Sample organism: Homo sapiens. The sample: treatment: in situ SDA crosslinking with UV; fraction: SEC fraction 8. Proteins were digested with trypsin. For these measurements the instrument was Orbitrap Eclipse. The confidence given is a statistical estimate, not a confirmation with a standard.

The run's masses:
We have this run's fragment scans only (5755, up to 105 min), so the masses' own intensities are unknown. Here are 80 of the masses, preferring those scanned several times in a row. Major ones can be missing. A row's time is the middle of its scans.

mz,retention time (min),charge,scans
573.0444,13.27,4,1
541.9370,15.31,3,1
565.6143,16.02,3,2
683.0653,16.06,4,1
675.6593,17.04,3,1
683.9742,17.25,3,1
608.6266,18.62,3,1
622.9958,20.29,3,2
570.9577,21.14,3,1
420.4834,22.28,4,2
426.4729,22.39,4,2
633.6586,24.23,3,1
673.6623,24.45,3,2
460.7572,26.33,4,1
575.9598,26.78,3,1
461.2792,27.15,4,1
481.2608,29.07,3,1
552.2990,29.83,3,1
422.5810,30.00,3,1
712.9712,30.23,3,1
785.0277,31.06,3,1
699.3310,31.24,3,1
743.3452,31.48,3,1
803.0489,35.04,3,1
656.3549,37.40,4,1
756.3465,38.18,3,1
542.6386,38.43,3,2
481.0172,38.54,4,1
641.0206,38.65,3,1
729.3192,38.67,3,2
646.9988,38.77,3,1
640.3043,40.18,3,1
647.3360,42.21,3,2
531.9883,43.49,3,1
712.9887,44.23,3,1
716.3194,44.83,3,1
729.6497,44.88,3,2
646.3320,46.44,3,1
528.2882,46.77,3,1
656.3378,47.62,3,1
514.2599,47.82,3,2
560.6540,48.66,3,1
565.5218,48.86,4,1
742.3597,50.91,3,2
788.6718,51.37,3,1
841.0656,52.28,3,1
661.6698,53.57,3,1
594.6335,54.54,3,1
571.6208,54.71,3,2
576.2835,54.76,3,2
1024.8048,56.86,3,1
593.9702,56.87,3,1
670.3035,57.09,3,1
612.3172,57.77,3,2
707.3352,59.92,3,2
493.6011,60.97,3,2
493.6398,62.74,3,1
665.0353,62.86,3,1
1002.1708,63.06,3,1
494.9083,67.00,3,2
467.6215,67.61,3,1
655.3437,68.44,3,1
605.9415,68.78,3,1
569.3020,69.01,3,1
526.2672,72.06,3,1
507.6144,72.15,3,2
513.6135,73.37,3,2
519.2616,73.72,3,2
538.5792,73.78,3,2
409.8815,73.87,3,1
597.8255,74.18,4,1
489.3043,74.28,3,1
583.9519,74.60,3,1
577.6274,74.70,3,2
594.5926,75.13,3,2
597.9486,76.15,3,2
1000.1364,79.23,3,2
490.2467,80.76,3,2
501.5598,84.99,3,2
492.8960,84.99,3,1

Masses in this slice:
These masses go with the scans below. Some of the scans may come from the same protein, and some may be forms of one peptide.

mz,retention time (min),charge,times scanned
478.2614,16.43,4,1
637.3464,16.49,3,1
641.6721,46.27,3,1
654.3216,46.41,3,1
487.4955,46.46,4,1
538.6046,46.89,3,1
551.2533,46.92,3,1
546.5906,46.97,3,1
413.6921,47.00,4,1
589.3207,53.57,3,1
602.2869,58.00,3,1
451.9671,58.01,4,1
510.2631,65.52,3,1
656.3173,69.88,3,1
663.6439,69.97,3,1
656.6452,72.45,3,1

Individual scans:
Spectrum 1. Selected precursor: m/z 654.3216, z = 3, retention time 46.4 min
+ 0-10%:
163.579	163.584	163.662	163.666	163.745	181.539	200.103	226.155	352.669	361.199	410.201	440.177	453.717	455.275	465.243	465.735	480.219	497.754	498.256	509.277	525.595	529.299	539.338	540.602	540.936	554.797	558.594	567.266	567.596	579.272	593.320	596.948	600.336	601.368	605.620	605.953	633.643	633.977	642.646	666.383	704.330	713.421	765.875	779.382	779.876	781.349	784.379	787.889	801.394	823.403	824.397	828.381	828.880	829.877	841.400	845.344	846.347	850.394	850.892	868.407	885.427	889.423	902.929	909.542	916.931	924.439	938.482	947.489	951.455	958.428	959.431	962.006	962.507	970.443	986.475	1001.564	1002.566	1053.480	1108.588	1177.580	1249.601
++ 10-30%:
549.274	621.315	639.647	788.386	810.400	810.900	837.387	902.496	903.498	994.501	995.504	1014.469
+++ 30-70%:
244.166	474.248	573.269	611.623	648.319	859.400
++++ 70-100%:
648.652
Marked peaks: 244.166 y2; 529.299 y5; 600.336 y6; 713.421 y7; 909.542 y9; 455.275 y9++; 1177.580 y11; 902.929 y16++; 361.199 b3; 621.315 b5; 784.379 b6; 885.427 b7; 859.400 b15++; 226.155 y2-H2O; 868.407 b7-NH3; 850.394 b15-H2O++; 850.892 b15-NH3++; 593.320 a5; 648.319 precursor-H2O+++; 648.652 precursor-NH3+++
Peptide matches:
#1 RFGPYYTEPVIAGLDPK + a calcium ion in place of two protons (+37.947 Da) (site open) (prob. 0.90)

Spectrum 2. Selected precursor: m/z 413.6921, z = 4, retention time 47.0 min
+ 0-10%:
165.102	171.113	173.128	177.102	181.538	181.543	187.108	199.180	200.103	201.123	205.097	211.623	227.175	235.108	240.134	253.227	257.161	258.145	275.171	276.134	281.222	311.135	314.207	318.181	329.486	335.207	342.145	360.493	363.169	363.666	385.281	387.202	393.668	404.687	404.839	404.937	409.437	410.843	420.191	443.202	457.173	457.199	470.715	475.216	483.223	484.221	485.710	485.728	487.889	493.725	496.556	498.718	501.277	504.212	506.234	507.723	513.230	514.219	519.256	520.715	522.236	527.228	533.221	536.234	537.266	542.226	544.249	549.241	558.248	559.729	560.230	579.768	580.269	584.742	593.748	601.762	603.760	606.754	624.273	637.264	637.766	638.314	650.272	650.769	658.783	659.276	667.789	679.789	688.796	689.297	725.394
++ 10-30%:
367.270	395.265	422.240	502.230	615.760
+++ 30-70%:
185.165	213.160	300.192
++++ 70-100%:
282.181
Marked peaks: none
Peptide matches: unidentified

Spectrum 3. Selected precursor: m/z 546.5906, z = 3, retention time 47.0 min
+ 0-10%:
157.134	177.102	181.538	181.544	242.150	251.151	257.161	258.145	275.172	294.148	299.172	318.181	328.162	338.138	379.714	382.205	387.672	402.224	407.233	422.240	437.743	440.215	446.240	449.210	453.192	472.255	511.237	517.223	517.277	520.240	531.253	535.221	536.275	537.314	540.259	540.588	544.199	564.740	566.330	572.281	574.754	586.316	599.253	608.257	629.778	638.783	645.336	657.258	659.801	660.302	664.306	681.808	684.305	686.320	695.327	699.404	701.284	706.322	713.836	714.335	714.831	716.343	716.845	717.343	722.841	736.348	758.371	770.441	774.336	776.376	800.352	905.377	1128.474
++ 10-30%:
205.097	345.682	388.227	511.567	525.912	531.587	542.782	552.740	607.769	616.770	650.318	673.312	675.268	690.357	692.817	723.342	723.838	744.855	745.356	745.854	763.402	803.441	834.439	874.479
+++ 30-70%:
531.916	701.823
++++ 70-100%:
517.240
Marked peaks: 275.172 y2; 422.240 y3; 717.343 y12++; 745.854 y13++; 205.097 b2; 318.181 b3; 446.240 b4; 517.277 b5; 645.336 b6; 776.376 b7; 257.161 y2-H2O; 258.145 y2-NH3; 544.199 y4-NH3; 552.740 y9-NH3++; 758.371 b7-H2O; 177.102 a2; 540.588 precursor-H2O+++
Peptide matches:
#1 FGIQAQMVTTDFQK, carrying an aluminium ion in place of three protons (+23.958 Da) at an undetermined site (prob. 0.40)

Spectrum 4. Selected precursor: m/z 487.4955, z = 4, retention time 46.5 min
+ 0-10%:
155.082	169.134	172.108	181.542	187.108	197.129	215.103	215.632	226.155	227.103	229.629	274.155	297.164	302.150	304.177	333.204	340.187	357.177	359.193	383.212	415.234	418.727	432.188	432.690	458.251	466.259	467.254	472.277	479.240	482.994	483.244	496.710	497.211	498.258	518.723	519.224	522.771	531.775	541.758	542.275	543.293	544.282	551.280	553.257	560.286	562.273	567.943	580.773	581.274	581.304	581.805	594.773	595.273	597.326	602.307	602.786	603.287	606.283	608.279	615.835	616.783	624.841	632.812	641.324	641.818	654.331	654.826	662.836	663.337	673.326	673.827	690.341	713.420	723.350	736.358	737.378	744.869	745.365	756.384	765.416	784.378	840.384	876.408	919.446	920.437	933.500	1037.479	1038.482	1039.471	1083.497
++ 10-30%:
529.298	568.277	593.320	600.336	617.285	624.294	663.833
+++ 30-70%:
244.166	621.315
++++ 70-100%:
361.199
Marked peaks: none
Peptide matches: not identified

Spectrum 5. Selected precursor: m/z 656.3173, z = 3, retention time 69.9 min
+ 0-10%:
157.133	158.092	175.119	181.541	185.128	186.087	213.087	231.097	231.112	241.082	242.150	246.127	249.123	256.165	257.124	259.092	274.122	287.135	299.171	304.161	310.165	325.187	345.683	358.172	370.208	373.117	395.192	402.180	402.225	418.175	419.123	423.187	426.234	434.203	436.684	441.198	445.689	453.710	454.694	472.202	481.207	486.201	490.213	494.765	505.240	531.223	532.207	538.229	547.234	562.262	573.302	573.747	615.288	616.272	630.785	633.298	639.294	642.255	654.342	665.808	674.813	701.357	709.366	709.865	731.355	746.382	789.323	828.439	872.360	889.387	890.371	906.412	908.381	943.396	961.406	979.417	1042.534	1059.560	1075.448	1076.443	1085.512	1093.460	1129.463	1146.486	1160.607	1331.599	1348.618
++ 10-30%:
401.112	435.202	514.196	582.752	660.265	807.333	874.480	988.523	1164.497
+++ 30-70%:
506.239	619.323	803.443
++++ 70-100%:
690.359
Marked peaks: 175.119 y1; 304.161 y2; 435.202 y3; 506.239 y4; 619.323 y5; 310.165 y5++; 690.359 y6; 345.683 y6++; 803.443 y7; 402.225 y7++; 874.480 y8; 988.523 y9; 494.765 y9++; 1059.560 y10; 1160.607 y11; 654.342 y12++; 259.092 b2; 419.123 b3; 532.207 b4; 660.265 b5; 807.333 b6; 908.381 b7; 979.417 b8; 1093.460 b9; 1164.497 b10; 1348.618 b12; 158.092 y1-NH3; 287.135 y2-NH3; 418.175 y3-NH3; 1042.534 y10-NH3; 709.366 y13-H2O++; 709.865 y13-NH3++; 241.082 b2-H2O; 401.112 b3-H2O; 514.196 b4-H2O; 642.255 b5-H2O; 789.323 b6-H2O; 890.371 b7-H2O; 961.406 b8-H2O; 1075.448 b9-H2O; 1076.443 b9-NH3; 1146.486 b10-H2O; 1331.599 b12-NH3; 231.097 a2; 157.133 internal AL-CO; 185.128 internal AL; 186.087 internal AN; 231.112 internal FT-H2O; 242.150 internal LQ; 246.127 internal C(cam)L-CO; 249.123 internal FT; 256.165 internal ALA; 257.124 internal ANA; 274.122 internal C(cam)L; 299.171 internal NAL; 358.172 internal TANA; 370.208 internal ANAL; 402.180 internal C(cam)LQ; 434.203 internal FTAN; 531.223 internal EC(cam)LQ
Peptide matches:
#1 EEC(cam)LQFTANALALAMER (prob. 0.99)

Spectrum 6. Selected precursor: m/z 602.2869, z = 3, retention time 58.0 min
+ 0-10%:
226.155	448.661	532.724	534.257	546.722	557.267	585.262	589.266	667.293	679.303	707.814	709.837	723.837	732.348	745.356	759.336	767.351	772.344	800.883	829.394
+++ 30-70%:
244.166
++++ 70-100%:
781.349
Marked peaks: 244.166 y2; 800.883 y14++; 534.257 y14+++; 829.394 y15++; 226.155 y2-H2O
Peptide matches:
#1 FGPYYTEPVIAGLDPK and a calcium ion in place of two protons (+37.947 Da), position not fixed by the fragments (prob. 0.40)

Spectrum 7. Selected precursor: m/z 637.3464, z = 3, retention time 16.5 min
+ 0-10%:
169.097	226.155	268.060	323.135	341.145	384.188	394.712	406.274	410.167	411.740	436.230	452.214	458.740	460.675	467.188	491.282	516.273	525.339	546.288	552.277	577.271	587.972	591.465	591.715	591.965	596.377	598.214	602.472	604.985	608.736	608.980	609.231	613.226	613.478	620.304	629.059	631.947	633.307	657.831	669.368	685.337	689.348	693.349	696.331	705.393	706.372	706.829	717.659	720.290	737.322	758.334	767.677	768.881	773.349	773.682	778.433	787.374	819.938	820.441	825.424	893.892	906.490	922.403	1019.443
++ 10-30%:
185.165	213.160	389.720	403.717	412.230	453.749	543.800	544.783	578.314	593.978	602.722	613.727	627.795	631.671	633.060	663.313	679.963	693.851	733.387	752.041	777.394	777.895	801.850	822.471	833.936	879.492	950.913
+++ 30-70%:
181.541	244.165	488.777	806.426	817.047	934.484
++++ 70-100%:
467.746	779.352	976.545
Marked peaks: 244.165 y2; 525.339 y5; 596.377 y6; 822.471 y8; 411.740 y8++; 879.492 y9; 976.545 y10; 488.777 y10++; 669.368 b7; 806.426 b8; 403.717 b8++; 934.484 b9; 467.746 b9++; 516.273 b10++; 544.783 b11++; 657.831 b13++; 693.349 b14++; 777.394 b16++; 833.936 b17++; 226.155 y2-H2O; 543.800 y11-H2O++; 394.712 b8-H2O++; 458.740 b9-H2O++; 768.881 b16-NH3++; 825.424 b17-NH3++; 778.433 a8; 906.490 a9; 631.671 precursor-NH3+++; 169.097 internal AP; 452.214 internal PGPEA; 693.851 b14++ iso1; 777.895 b16++ iso1
Peptide matches:
#1 SGARPLSHQPGPEAPALPK (prob. 0.99)

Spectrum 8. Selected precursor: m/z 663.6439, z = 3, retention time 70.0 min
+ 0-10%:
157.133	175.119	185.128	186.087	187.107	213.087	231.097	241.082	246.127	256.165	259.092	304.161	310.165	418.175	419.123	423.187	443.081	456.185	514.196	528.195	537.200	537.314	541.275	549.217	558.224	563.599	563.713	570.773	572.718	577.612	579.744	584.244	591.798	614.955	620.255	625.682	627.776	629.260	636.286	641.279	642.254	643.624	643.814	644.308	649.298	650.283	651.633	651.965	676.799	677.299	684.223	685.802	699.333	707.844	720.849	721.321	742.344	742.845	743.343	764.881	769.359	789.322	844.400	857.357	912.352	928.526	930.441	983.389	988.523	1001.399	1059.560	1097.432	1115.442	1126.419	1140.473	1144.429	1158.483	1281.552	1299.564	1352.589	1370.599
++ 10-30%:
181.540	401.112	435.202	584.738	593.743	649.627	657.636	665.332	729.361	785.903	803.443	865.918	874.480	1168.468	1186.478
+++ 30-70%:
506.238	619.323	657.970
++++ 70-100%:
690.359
Marked peaks: none
Peptide matches: unidentified

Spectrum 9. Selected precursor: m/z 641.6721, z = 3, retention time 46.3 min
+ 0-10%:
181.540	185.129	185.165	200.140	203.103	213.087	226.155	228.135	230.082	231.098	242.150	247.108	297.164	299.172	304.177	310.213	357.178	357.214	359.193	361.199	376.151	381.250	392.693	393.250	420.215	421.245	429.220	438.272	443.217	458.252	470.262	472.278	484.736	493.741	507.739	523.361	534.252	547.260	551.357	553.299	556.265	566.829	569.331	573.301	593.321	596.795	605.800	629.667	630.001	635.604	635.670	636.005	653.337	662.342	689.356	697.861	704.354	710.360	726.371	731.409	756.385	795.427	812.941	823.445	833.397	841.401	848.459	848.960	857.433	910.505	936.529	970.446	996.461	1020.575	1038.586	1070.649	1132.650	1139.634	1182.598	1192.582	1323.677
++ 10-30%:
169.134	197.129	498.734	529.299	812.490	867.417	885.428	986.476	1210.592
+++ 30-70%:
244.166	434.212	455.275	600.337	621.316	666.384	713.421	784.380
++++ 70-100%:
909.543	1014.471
Compared with scan 1, the neutral mass is about 37.95 Da lighter. The peaks in common include that scan's b6, b7, y2, y5, y6, y7, y9 and y9++. Moved by the same mass: scan 1's y11 to 1139.634.
Marked peaks: 244.166 y2; 359.193 y3; 472.278 y4; 529.299 y5; 600.337 y6; 713.421 y7; 357.214 y7++; 812.490 y8; 909.543 y9; 455.275 y9++; 1038.586 y10; 1139.634 y11; 304.177 b2; 361.199 b3; 458.252 b4; 621.316 b5; 784.380 b6; 392.693 b6++; 885.428 b7; 443.217 b7++; 1014.471 b8; 507.739 b8++; 556.265 b9++; 1210.592 b10; 605.800 b10++; 1323.677 b11; 662.342 b11++; 697.861 b12++; 726.371 b13++; 226.155 y2-H2O; 1020.575 y10-H2O; 867.417 b7-H2O; 434.212 b7-H2O++; 996.461 b8-H2O; 498.734 b8-H2O++; 547.260 b9-H2O++; 1192.582 b10-H2O; 596.795 b10-H2O++; 653.337 b11-H2O++; 593.321 a5; 756.385 a6; 857.433 a7; 986.476 a8; 1182.598 a10; 635.670 precursor-H2O+++; 169.134 internal PV-CO; 185.129 internal IA; 197.129 internal PV; 203.103 internal TE-CO; 213.087 internal DP; 231.098 internal TE; 242.150 internal IAG; 310.213 internal PVI; 357.178 internal AGLD; 381.250 internal PVIA; 438.272 internal PVIAG; 551.357 internal PVIAGL; 636.005 precursor-H2O+++ iso1
Peptide matches:
#1 RFGPYYTEPVIAGLDPK (prob. 0.99)
Probably co-isolated: NLAYDTLPVLIHGNGPTK, charge 3, m/z 641.68; its peaks: 228.135 b2; 299.172 b3; 573.301 y6; 710.360 y7; 823.445 y8; 936.529 y9; 1132.650 y11

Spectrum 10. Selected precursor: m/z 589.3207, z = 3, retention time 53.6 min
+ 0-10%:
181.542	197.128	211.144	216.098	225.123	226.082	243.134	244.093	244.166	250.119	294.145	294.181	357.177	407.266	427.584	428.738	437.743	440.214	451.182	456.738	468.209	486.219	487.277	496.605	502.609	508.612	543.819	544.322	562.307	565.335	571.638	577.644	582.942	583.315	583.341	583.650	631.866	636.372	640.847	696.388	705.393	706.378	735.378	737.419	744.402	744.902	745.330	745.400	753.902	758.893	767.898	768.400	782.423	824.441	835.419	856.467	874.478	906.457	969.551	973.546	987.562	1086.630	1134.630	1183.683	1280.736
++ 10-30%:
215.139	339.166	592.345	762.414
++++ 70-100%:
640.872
Marked peaks: 294.181 y2; 407.266 y3; 565.335 y5; 636.372 y6; 737.419 y7; 874.478 y8; 437.743 y8++; 973.546 y9; 487.277 y9++; 1086.630 y10; 543.819 y10++; 1183.683 y11; 592.345 y11++; 1280.736 y12; 640.872 y12++; 705.393 y13++; 762.414 y14++; 508.612 y14+++; 243.134 b2; 357.177 b3; 486.219 b4; 856.467 y8-H2O; 428.738 y8-H2O++; 583.341 y11-H2O++; 631.866 y12-H2O++; 696.388 y13-H2O++; 753.902 y14-NH3++; 225.123 b2-H2O; 339.166 b3-H2O; 468.209 b4-H2O; 215.139 a2; 583.315 precursor-H2O+++; 583.650 precursor-NH3+++; 211.144 internal PL; 216.098 internal NE-CO; 226.082 internal NE-H2O; 244.093 internal NE; 544.322 internal PPLVH
Peptide matches:
#1 ELNEPPLVHTAASLFK (prob. 0.99)

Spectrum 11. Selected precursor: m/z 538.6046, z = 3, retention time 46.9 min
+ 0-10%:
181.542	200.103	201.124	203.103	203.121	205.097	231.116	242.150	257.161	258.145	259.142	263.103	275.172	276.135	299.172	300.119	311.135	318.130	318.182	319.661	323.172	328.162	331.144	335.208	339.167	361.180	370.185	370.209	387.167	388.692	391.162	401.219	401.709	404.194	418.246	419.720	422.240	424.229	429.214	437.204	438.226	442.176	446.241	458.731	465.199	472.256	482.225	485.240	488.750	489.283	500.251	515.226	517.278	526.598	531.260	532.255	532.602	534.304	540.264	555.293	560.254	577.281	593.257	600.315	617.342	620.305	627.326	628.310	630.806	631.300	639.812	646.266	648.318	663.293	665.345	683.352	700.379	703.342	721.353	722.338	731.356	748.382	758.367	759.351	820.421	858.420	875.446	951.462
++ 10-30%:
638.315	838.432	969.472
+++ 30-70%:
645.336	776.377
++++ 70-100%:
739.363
Marked peaks: 275.172 y2; 422.240 y3; 638.315 y5; 319.661 y5++; 739.363 y6; 370.185 y6++; 838.432 y7; 419.720 y7++; 969.472 y8; 485.240 y8++; 205.097 b2; 318.182 b3; 446.241 b4; 517.278 b5; 645.336 b6; 776.377 b7; 875.446 b8; 257.161 y2-H2O; 258.145 y2-NH3; 620.305 y5-H2O; 721.353 y6-H2O; 722.338 y6-NH3; 361.180 y6-H2O++; 820.421 y7-H2O; 951.462 y8-H2O; 540.264 y9-H2O++; 639.812 y11-H2O++; 429.214 b4-NH3; 500.251 b5-NH3; 627.326 b6-H2O; 628.310 b6-NH3; 758.367 b7-H2O; 759.351 b7-NH3; 858.420 b8-NH3; 418.246 a4; 489.283 a5; 617.342 a6; 748.382 a7; 532.602 precursor-H2O+++; 200.103 internal QA; 201.124 internal VT; 203.103 internal TT; 203.121 internal MV-CO; 231.116 internal MV; 242.150 internal IQ; 263.103 internal DF; 276.135 internal FQ; 299.172 internal GIQ; 300.119 internal TTD-H2O; 318.130 internal TTD; 328.162 internal QAQ; 331.144 internal AQM; 370.209 internal GIQA; 391.162 internal DFQ; 465.199 internal TTDF
Peptide matches:
#1 FGIQAQMVTTDFQK (prob. 0.99)

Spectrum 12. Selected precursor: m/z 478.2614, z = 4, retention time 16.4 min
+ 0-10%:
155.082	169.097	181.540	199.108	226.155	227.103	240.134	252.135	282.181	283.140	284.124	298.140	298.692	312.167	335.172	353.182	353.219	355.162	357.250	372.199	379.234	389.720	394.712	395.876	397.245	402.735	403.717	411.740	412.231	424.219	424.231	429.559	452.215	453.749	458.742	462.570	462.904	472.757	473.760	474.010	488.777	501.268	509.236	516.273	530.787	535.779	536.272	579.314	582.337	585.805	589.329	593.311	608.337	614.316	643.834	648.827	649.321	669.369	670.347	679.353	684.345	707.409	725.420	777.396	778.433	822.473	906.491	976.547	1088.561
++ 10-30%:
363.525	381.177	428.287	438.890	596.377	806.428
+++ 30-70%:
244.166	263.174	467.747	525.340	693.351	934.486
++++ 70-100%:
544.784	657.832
Same neutral mass as scan 7, at another charge and at about the same time. Shared peaks include that scan's b16++, y2, y5, y6, y8, y8++, y10 and y10++.
Marked peaks: 244.166 y2; 357.250 y3; 428.287 y4; 525.340 y5; 263.174 y5++; 596.377 y6; 298.692 y6++; 725.420 y7; 822.473 y8; 411.740 y8++; 976.547 y10; 488.777 y10++; 589.329 y17+++; 608.337 y18+++; 372.199 b4; 582.337 b6; 669.369 b7; 806.428 b8; 403.717 b8++; 934.486 b9; 467.747 b9++; 312.167 b9+++; 516.273 b10++; 1088.561 b11; 544.784 b11++; 363.525 b11+++; 593.311 b12++; 395.876 b12+++; 657.832 b13++; 438.890 b13+++; 693.351 b14++; 462.570 b14+++; 777.396 b16++; 226.155 y2-H2O; 707.409 y7-H2O; 402.735 y8-H2O++; 394.712 b8-H2O++; 458.742 b9-H2O++; 535.779 b11-H2O++; 536.272 b11-NH3++; 648.827 b13-H2O++; 649.321 b13-NH3++; 684.345 b14-H2O++; 778.433 a8; 906.491 a9; 473.760 precursor-H2O++++; 474.010 precursor-NH3++++; 155.082 internal PG; 169.097 internal AP; 199.108 internal PE-CO; 227.103 internal PE; 240.134 internal APA; 252.135 internal PGP; 282.181 internal PAL; 283.140 internal QPG; 284.124 internal GPE; 298.140 internal PEA; 353.219 internal APAL; 355.162 internal GPEA; 379.234 internal PALP; 381.177 internal PGPE; 452.215 internal PGPEA; 579.314 internal PEAPAL; 462.904 b14+++ iso1
Peptide matches:
#1 SGARPLSHQPGPEAPALPK (prob. 0.99)

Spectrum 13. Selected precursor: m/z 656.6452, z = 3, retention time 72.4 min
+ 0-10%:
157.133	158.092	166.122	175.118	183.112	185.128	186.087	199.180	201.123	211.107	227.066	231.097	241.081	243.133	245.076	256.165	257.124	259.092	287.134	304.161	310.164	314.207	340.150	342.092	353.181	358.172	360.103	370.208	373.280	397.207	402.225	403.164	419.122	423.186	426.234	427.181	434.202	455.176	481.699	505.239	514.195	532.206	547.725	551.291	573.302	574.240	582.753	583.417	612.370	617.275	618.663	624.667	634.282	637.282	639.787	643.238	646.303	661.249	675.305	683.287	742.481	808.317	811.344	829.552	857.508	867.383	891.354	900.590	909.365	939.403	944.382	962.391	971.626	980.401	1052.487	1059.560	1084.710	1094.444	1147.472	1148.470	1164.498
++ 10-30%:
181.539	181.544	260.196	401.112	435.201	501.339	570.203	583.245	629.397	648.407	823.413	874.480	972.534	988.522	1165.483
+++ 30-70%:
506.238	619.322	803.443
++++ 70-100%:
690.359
Relative to scan 5, the neutral mass is about 0.98 Da heavier. Recurring here: that scan's y5, y5++, y6, y7, y7++, y8, y9 and y10. Moved by the same mass: that scan's b5 to 661.249, b6 to 808.317, b7 to 909.365, b8 to 980.401, b9 to 1094.444.
Marked peaks: 175.118 y1; 304.161 y2; 435.201 y3; 506.238 y4; 619.322 y5; 310.164 y5++; 690.359 y6; 803.443 y7; 402.225 y7++; 874.480 y8; 988.522 y9; 1059.560 y10; 259.092 b2; 419.122 b3; 532.206 b4; 661.249 b5; 808.317 b6; 909.365 b7; 980.401 b8; 1094.444 b9; 1165.483 b10; 158.092 y1-NH3; 287.134 y2-NH3; 241.081 b2-H2O; 401.112 b3-H2O; 514.195 b4-H2O; 643.238 b5-H2O; 891.354 b7-H2O; 962.391 b8-H2O; 1147.472 b10-H2O; 231.097 a2; 157.133 internal AL-CO; 185.128 internal AL; 186.087 internal AN; 243.133 internal LQ(deam); 256.165 internal ALA; 257.124 internal ANA; 358.172 internal TANA; 370.208 internal ANAL; 403.164 internal EC(cam)L; 434.202 internal FTAN; 1148.470 b10-H2O iso1
Peptide matches:
#1 EEC(cam)LQ(deam)FTANALALAMER (prob. 0.99)

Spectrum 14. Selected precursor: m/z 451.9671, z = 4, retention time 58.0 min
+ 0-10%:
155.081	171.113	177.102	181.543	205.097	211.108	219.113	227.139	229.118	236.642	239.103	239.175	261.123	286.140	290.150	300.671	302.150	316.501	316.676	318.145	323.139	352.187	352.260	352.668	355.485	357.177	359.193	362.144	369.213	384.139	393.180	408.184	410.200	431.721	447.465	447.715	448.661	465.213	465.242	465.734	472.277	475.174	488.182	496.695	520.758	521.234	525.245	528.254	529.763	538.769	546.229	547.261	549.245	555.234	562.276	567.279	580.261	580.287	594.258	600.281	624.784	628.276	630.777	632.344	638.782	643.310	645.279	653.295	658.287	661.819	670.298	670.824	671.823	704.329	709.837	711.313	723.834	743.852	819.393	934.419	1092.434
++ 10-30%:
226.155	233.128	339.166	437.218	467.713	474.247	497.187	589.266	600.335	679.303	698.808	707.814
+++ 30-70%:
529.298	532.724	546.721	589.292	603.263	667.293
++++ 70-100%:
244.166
Relative to scan 1, the neutral mass is about 156.10 Da lighter. Recurring here: that scan's y2, y5 and y6. Shifted by that mass: that scan's b3 to 205.097 (b2 here), b5 to 465.213 (b4 here), b6 to 628.276 (b5 here).
Marked peaks: 244.166 y2; 359.193 y3; 472.277 y4; 236.642 y4++; 529.298 y5; 600.335 y6; 300.671 y6++; 538.769 y10++; 589.292 y11++; 670.824 y12++; 205.097 b2; 302.150 b3; 465.213 b4; 628.276 b5; 1092.434 b9; 226.155 y2-H2O; 227.139 y2-NH3; 529.763 y10-H2O++; 580.287 y11-H2O++; 661.819 y12-H2O++; 711.313 b6-H2O; 177.102 a2; 437.218 a4; 600.281 a5; 447.465 precursor-H2O++++; 447.715 precursor-NH3++++; 286.140 internal GLD; 318.145 internal GPY; 357.177 internal AGLD
Peptide matches:
#1 FGPYYTEPVIAGLDPK + a calcium ion in place of two protons (+37.947 Da) (site open) (prob. 0.90)

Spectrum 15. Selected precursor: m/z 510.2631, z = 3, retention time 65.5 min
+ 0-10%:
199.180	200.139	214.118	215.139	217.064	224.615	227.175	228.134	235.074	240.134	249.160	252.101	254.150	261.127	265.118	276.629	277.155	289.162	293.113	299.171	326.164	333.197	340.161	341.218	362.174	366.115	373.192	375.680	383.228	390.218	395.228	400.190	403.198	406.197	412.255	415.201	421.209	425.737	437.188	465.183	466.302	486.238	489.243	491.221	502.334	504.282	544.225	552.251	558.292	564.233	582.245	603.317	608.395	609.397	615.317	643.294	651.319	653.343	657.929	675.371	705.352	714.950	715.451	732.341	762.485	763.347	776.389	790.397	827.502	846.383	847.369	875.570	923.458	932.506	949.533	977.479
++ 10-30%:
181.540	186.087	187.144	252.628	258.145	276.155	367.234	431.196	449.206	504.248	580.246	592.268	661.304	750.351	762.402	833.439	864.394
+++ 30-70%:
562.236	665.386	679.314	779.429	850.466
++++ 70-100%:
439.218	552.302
Marked peaks: 276.155 y2; 439.218 y3; 552.302 y4; 665.386 y5; 333.197 y5++; 779.429 y6; 390.218 y6++; 850.466 y7; 425.737 y7++; 949.533 y8; 215.139 b2; 362.174 b3; 449.206 b4; 580.246 b5; 679.314 b6; 750.351 b7; 864.394 b8; 977.479 b9; 258.145 y2-H2O; 421.209 y3-H2O; 762.402 y6-NH3; 833.439 y7-NH3; 932.506 y8-NH3; 431.196 b4-H2O; 562.236 b5-H2O; 615.317 b6-CH4SO; 661.304 b6-H2O; 732.341 b7-H2O; 846.383 b8-H2O; 847.369 b8-NH3; 187.144 a2; 552.251 a5; 651.319 a6; 186.087 internal AN; 199.180 internal LL-CO; 200.139 internal NL-CO; 217.064 internal M(ox)S-H2O; 227.175 internal LL; 228.134 internal NL; 235.074 internal M(ox)S; 249.160 internal LY-CO; 261.127 internal LM(ox); 265.118 internal YE-CO; 277.155 internal LY; 293.113 internal YE; 299.171 internal ANL; 341.218 internal NLL; 366.115 internal M(ox)SM; 406.197 internal LYE; 412.255 internal ANLL; 465.183 internal M(ox)SMV; 504.282 internal NLLY
Peptide matches:
#1 TLM(ox)SMVANLLYEK (prob. 0.99)

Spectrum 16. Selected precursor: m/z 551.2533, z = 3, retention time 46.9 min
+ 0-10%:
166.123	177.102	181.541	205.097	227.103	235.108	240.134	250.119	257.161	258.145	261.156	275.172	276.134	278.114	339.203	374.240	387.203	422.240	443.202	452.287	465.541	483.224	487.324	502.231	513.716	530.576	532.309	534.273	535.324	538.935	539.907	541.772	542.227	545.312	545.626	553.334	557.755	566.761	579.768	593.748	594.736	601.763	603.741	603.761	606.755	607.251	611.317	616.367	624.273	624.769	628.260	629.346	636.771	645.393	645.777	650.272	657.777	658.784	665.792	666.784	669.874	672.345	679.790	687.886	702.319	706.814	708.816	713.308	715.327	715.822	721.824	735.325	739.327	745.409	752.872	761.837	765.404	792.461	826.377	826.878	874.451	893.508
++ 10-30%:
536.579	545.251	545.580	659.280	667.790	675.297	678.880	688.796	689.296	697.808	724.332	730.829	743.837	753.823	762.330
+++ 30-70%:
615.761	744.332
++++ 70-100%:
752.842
Marked peaks: none
Peptide matches: none found

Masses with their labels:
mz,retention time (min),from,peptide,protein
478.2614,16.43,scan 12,SGARPLSHQPGPEAPALPK,VARS1
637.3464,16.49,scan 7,SGARPLSHQPGPEAPALPK,VARS1
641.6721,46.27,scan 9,RFGPYYTEPVIAGLDPK,PSMB3
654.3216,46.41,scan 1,RFGPYYTEPVIAGLDPK with a calcium ion in place of two protons (+37.947 Da); the site is not settled,PSMB3
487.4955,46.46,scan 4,no label,-
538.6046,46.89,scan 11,FGIQAQMVTTDFQK,PSMB3
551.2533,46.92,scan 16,no label,-
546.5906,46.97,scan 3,FGIQAQMVTTDFQK with an aluminium ion in place of three protons (+23.958 Da) (unlocalised) (only a guess),"PSMB3, if the peptide is right"
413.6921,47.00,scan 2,no label,-
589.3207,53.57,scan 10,ELNEPPLVHTAASLFK,PSMB6
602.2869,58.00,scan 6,FGPYYTEPVIAGLDPK with a calcium ion in place of two protons (+37.947 Da) (unlocalised) (only a guess),"PSMB3, if the peptide is right"
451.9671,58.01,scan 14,"FGPYYTEPVIAGLDPK plus a calcium ion in place of two protons (+37.947 Da), site not determined",PSMB3
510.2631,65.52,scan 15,TLM(ox)SMVANLLYEK,PSMB3
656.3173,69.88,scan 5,EEC(cam)LQFTANALALAMER,PSMB6
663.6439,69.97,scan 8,no label,-
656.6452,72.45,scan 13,EEC(cam)LQ(deam)FTANALALAMER,PSMB6

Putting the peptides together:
- Scans 1, 9, 11, 14 and 15: 4 peptides of Proteasome subunit beta type-3 (PSMB3, P49720). These scans cover residues 28-41 and 86-115 of its 205 residues. Scans 3 and 6 may belong here too.
- Scans 5, 10 and 13: 2 peptides of Proteasome subunit beta type-6 (PSMB6, P28072). These scans cover residues 103-118 and 184-200 of its 239 residues.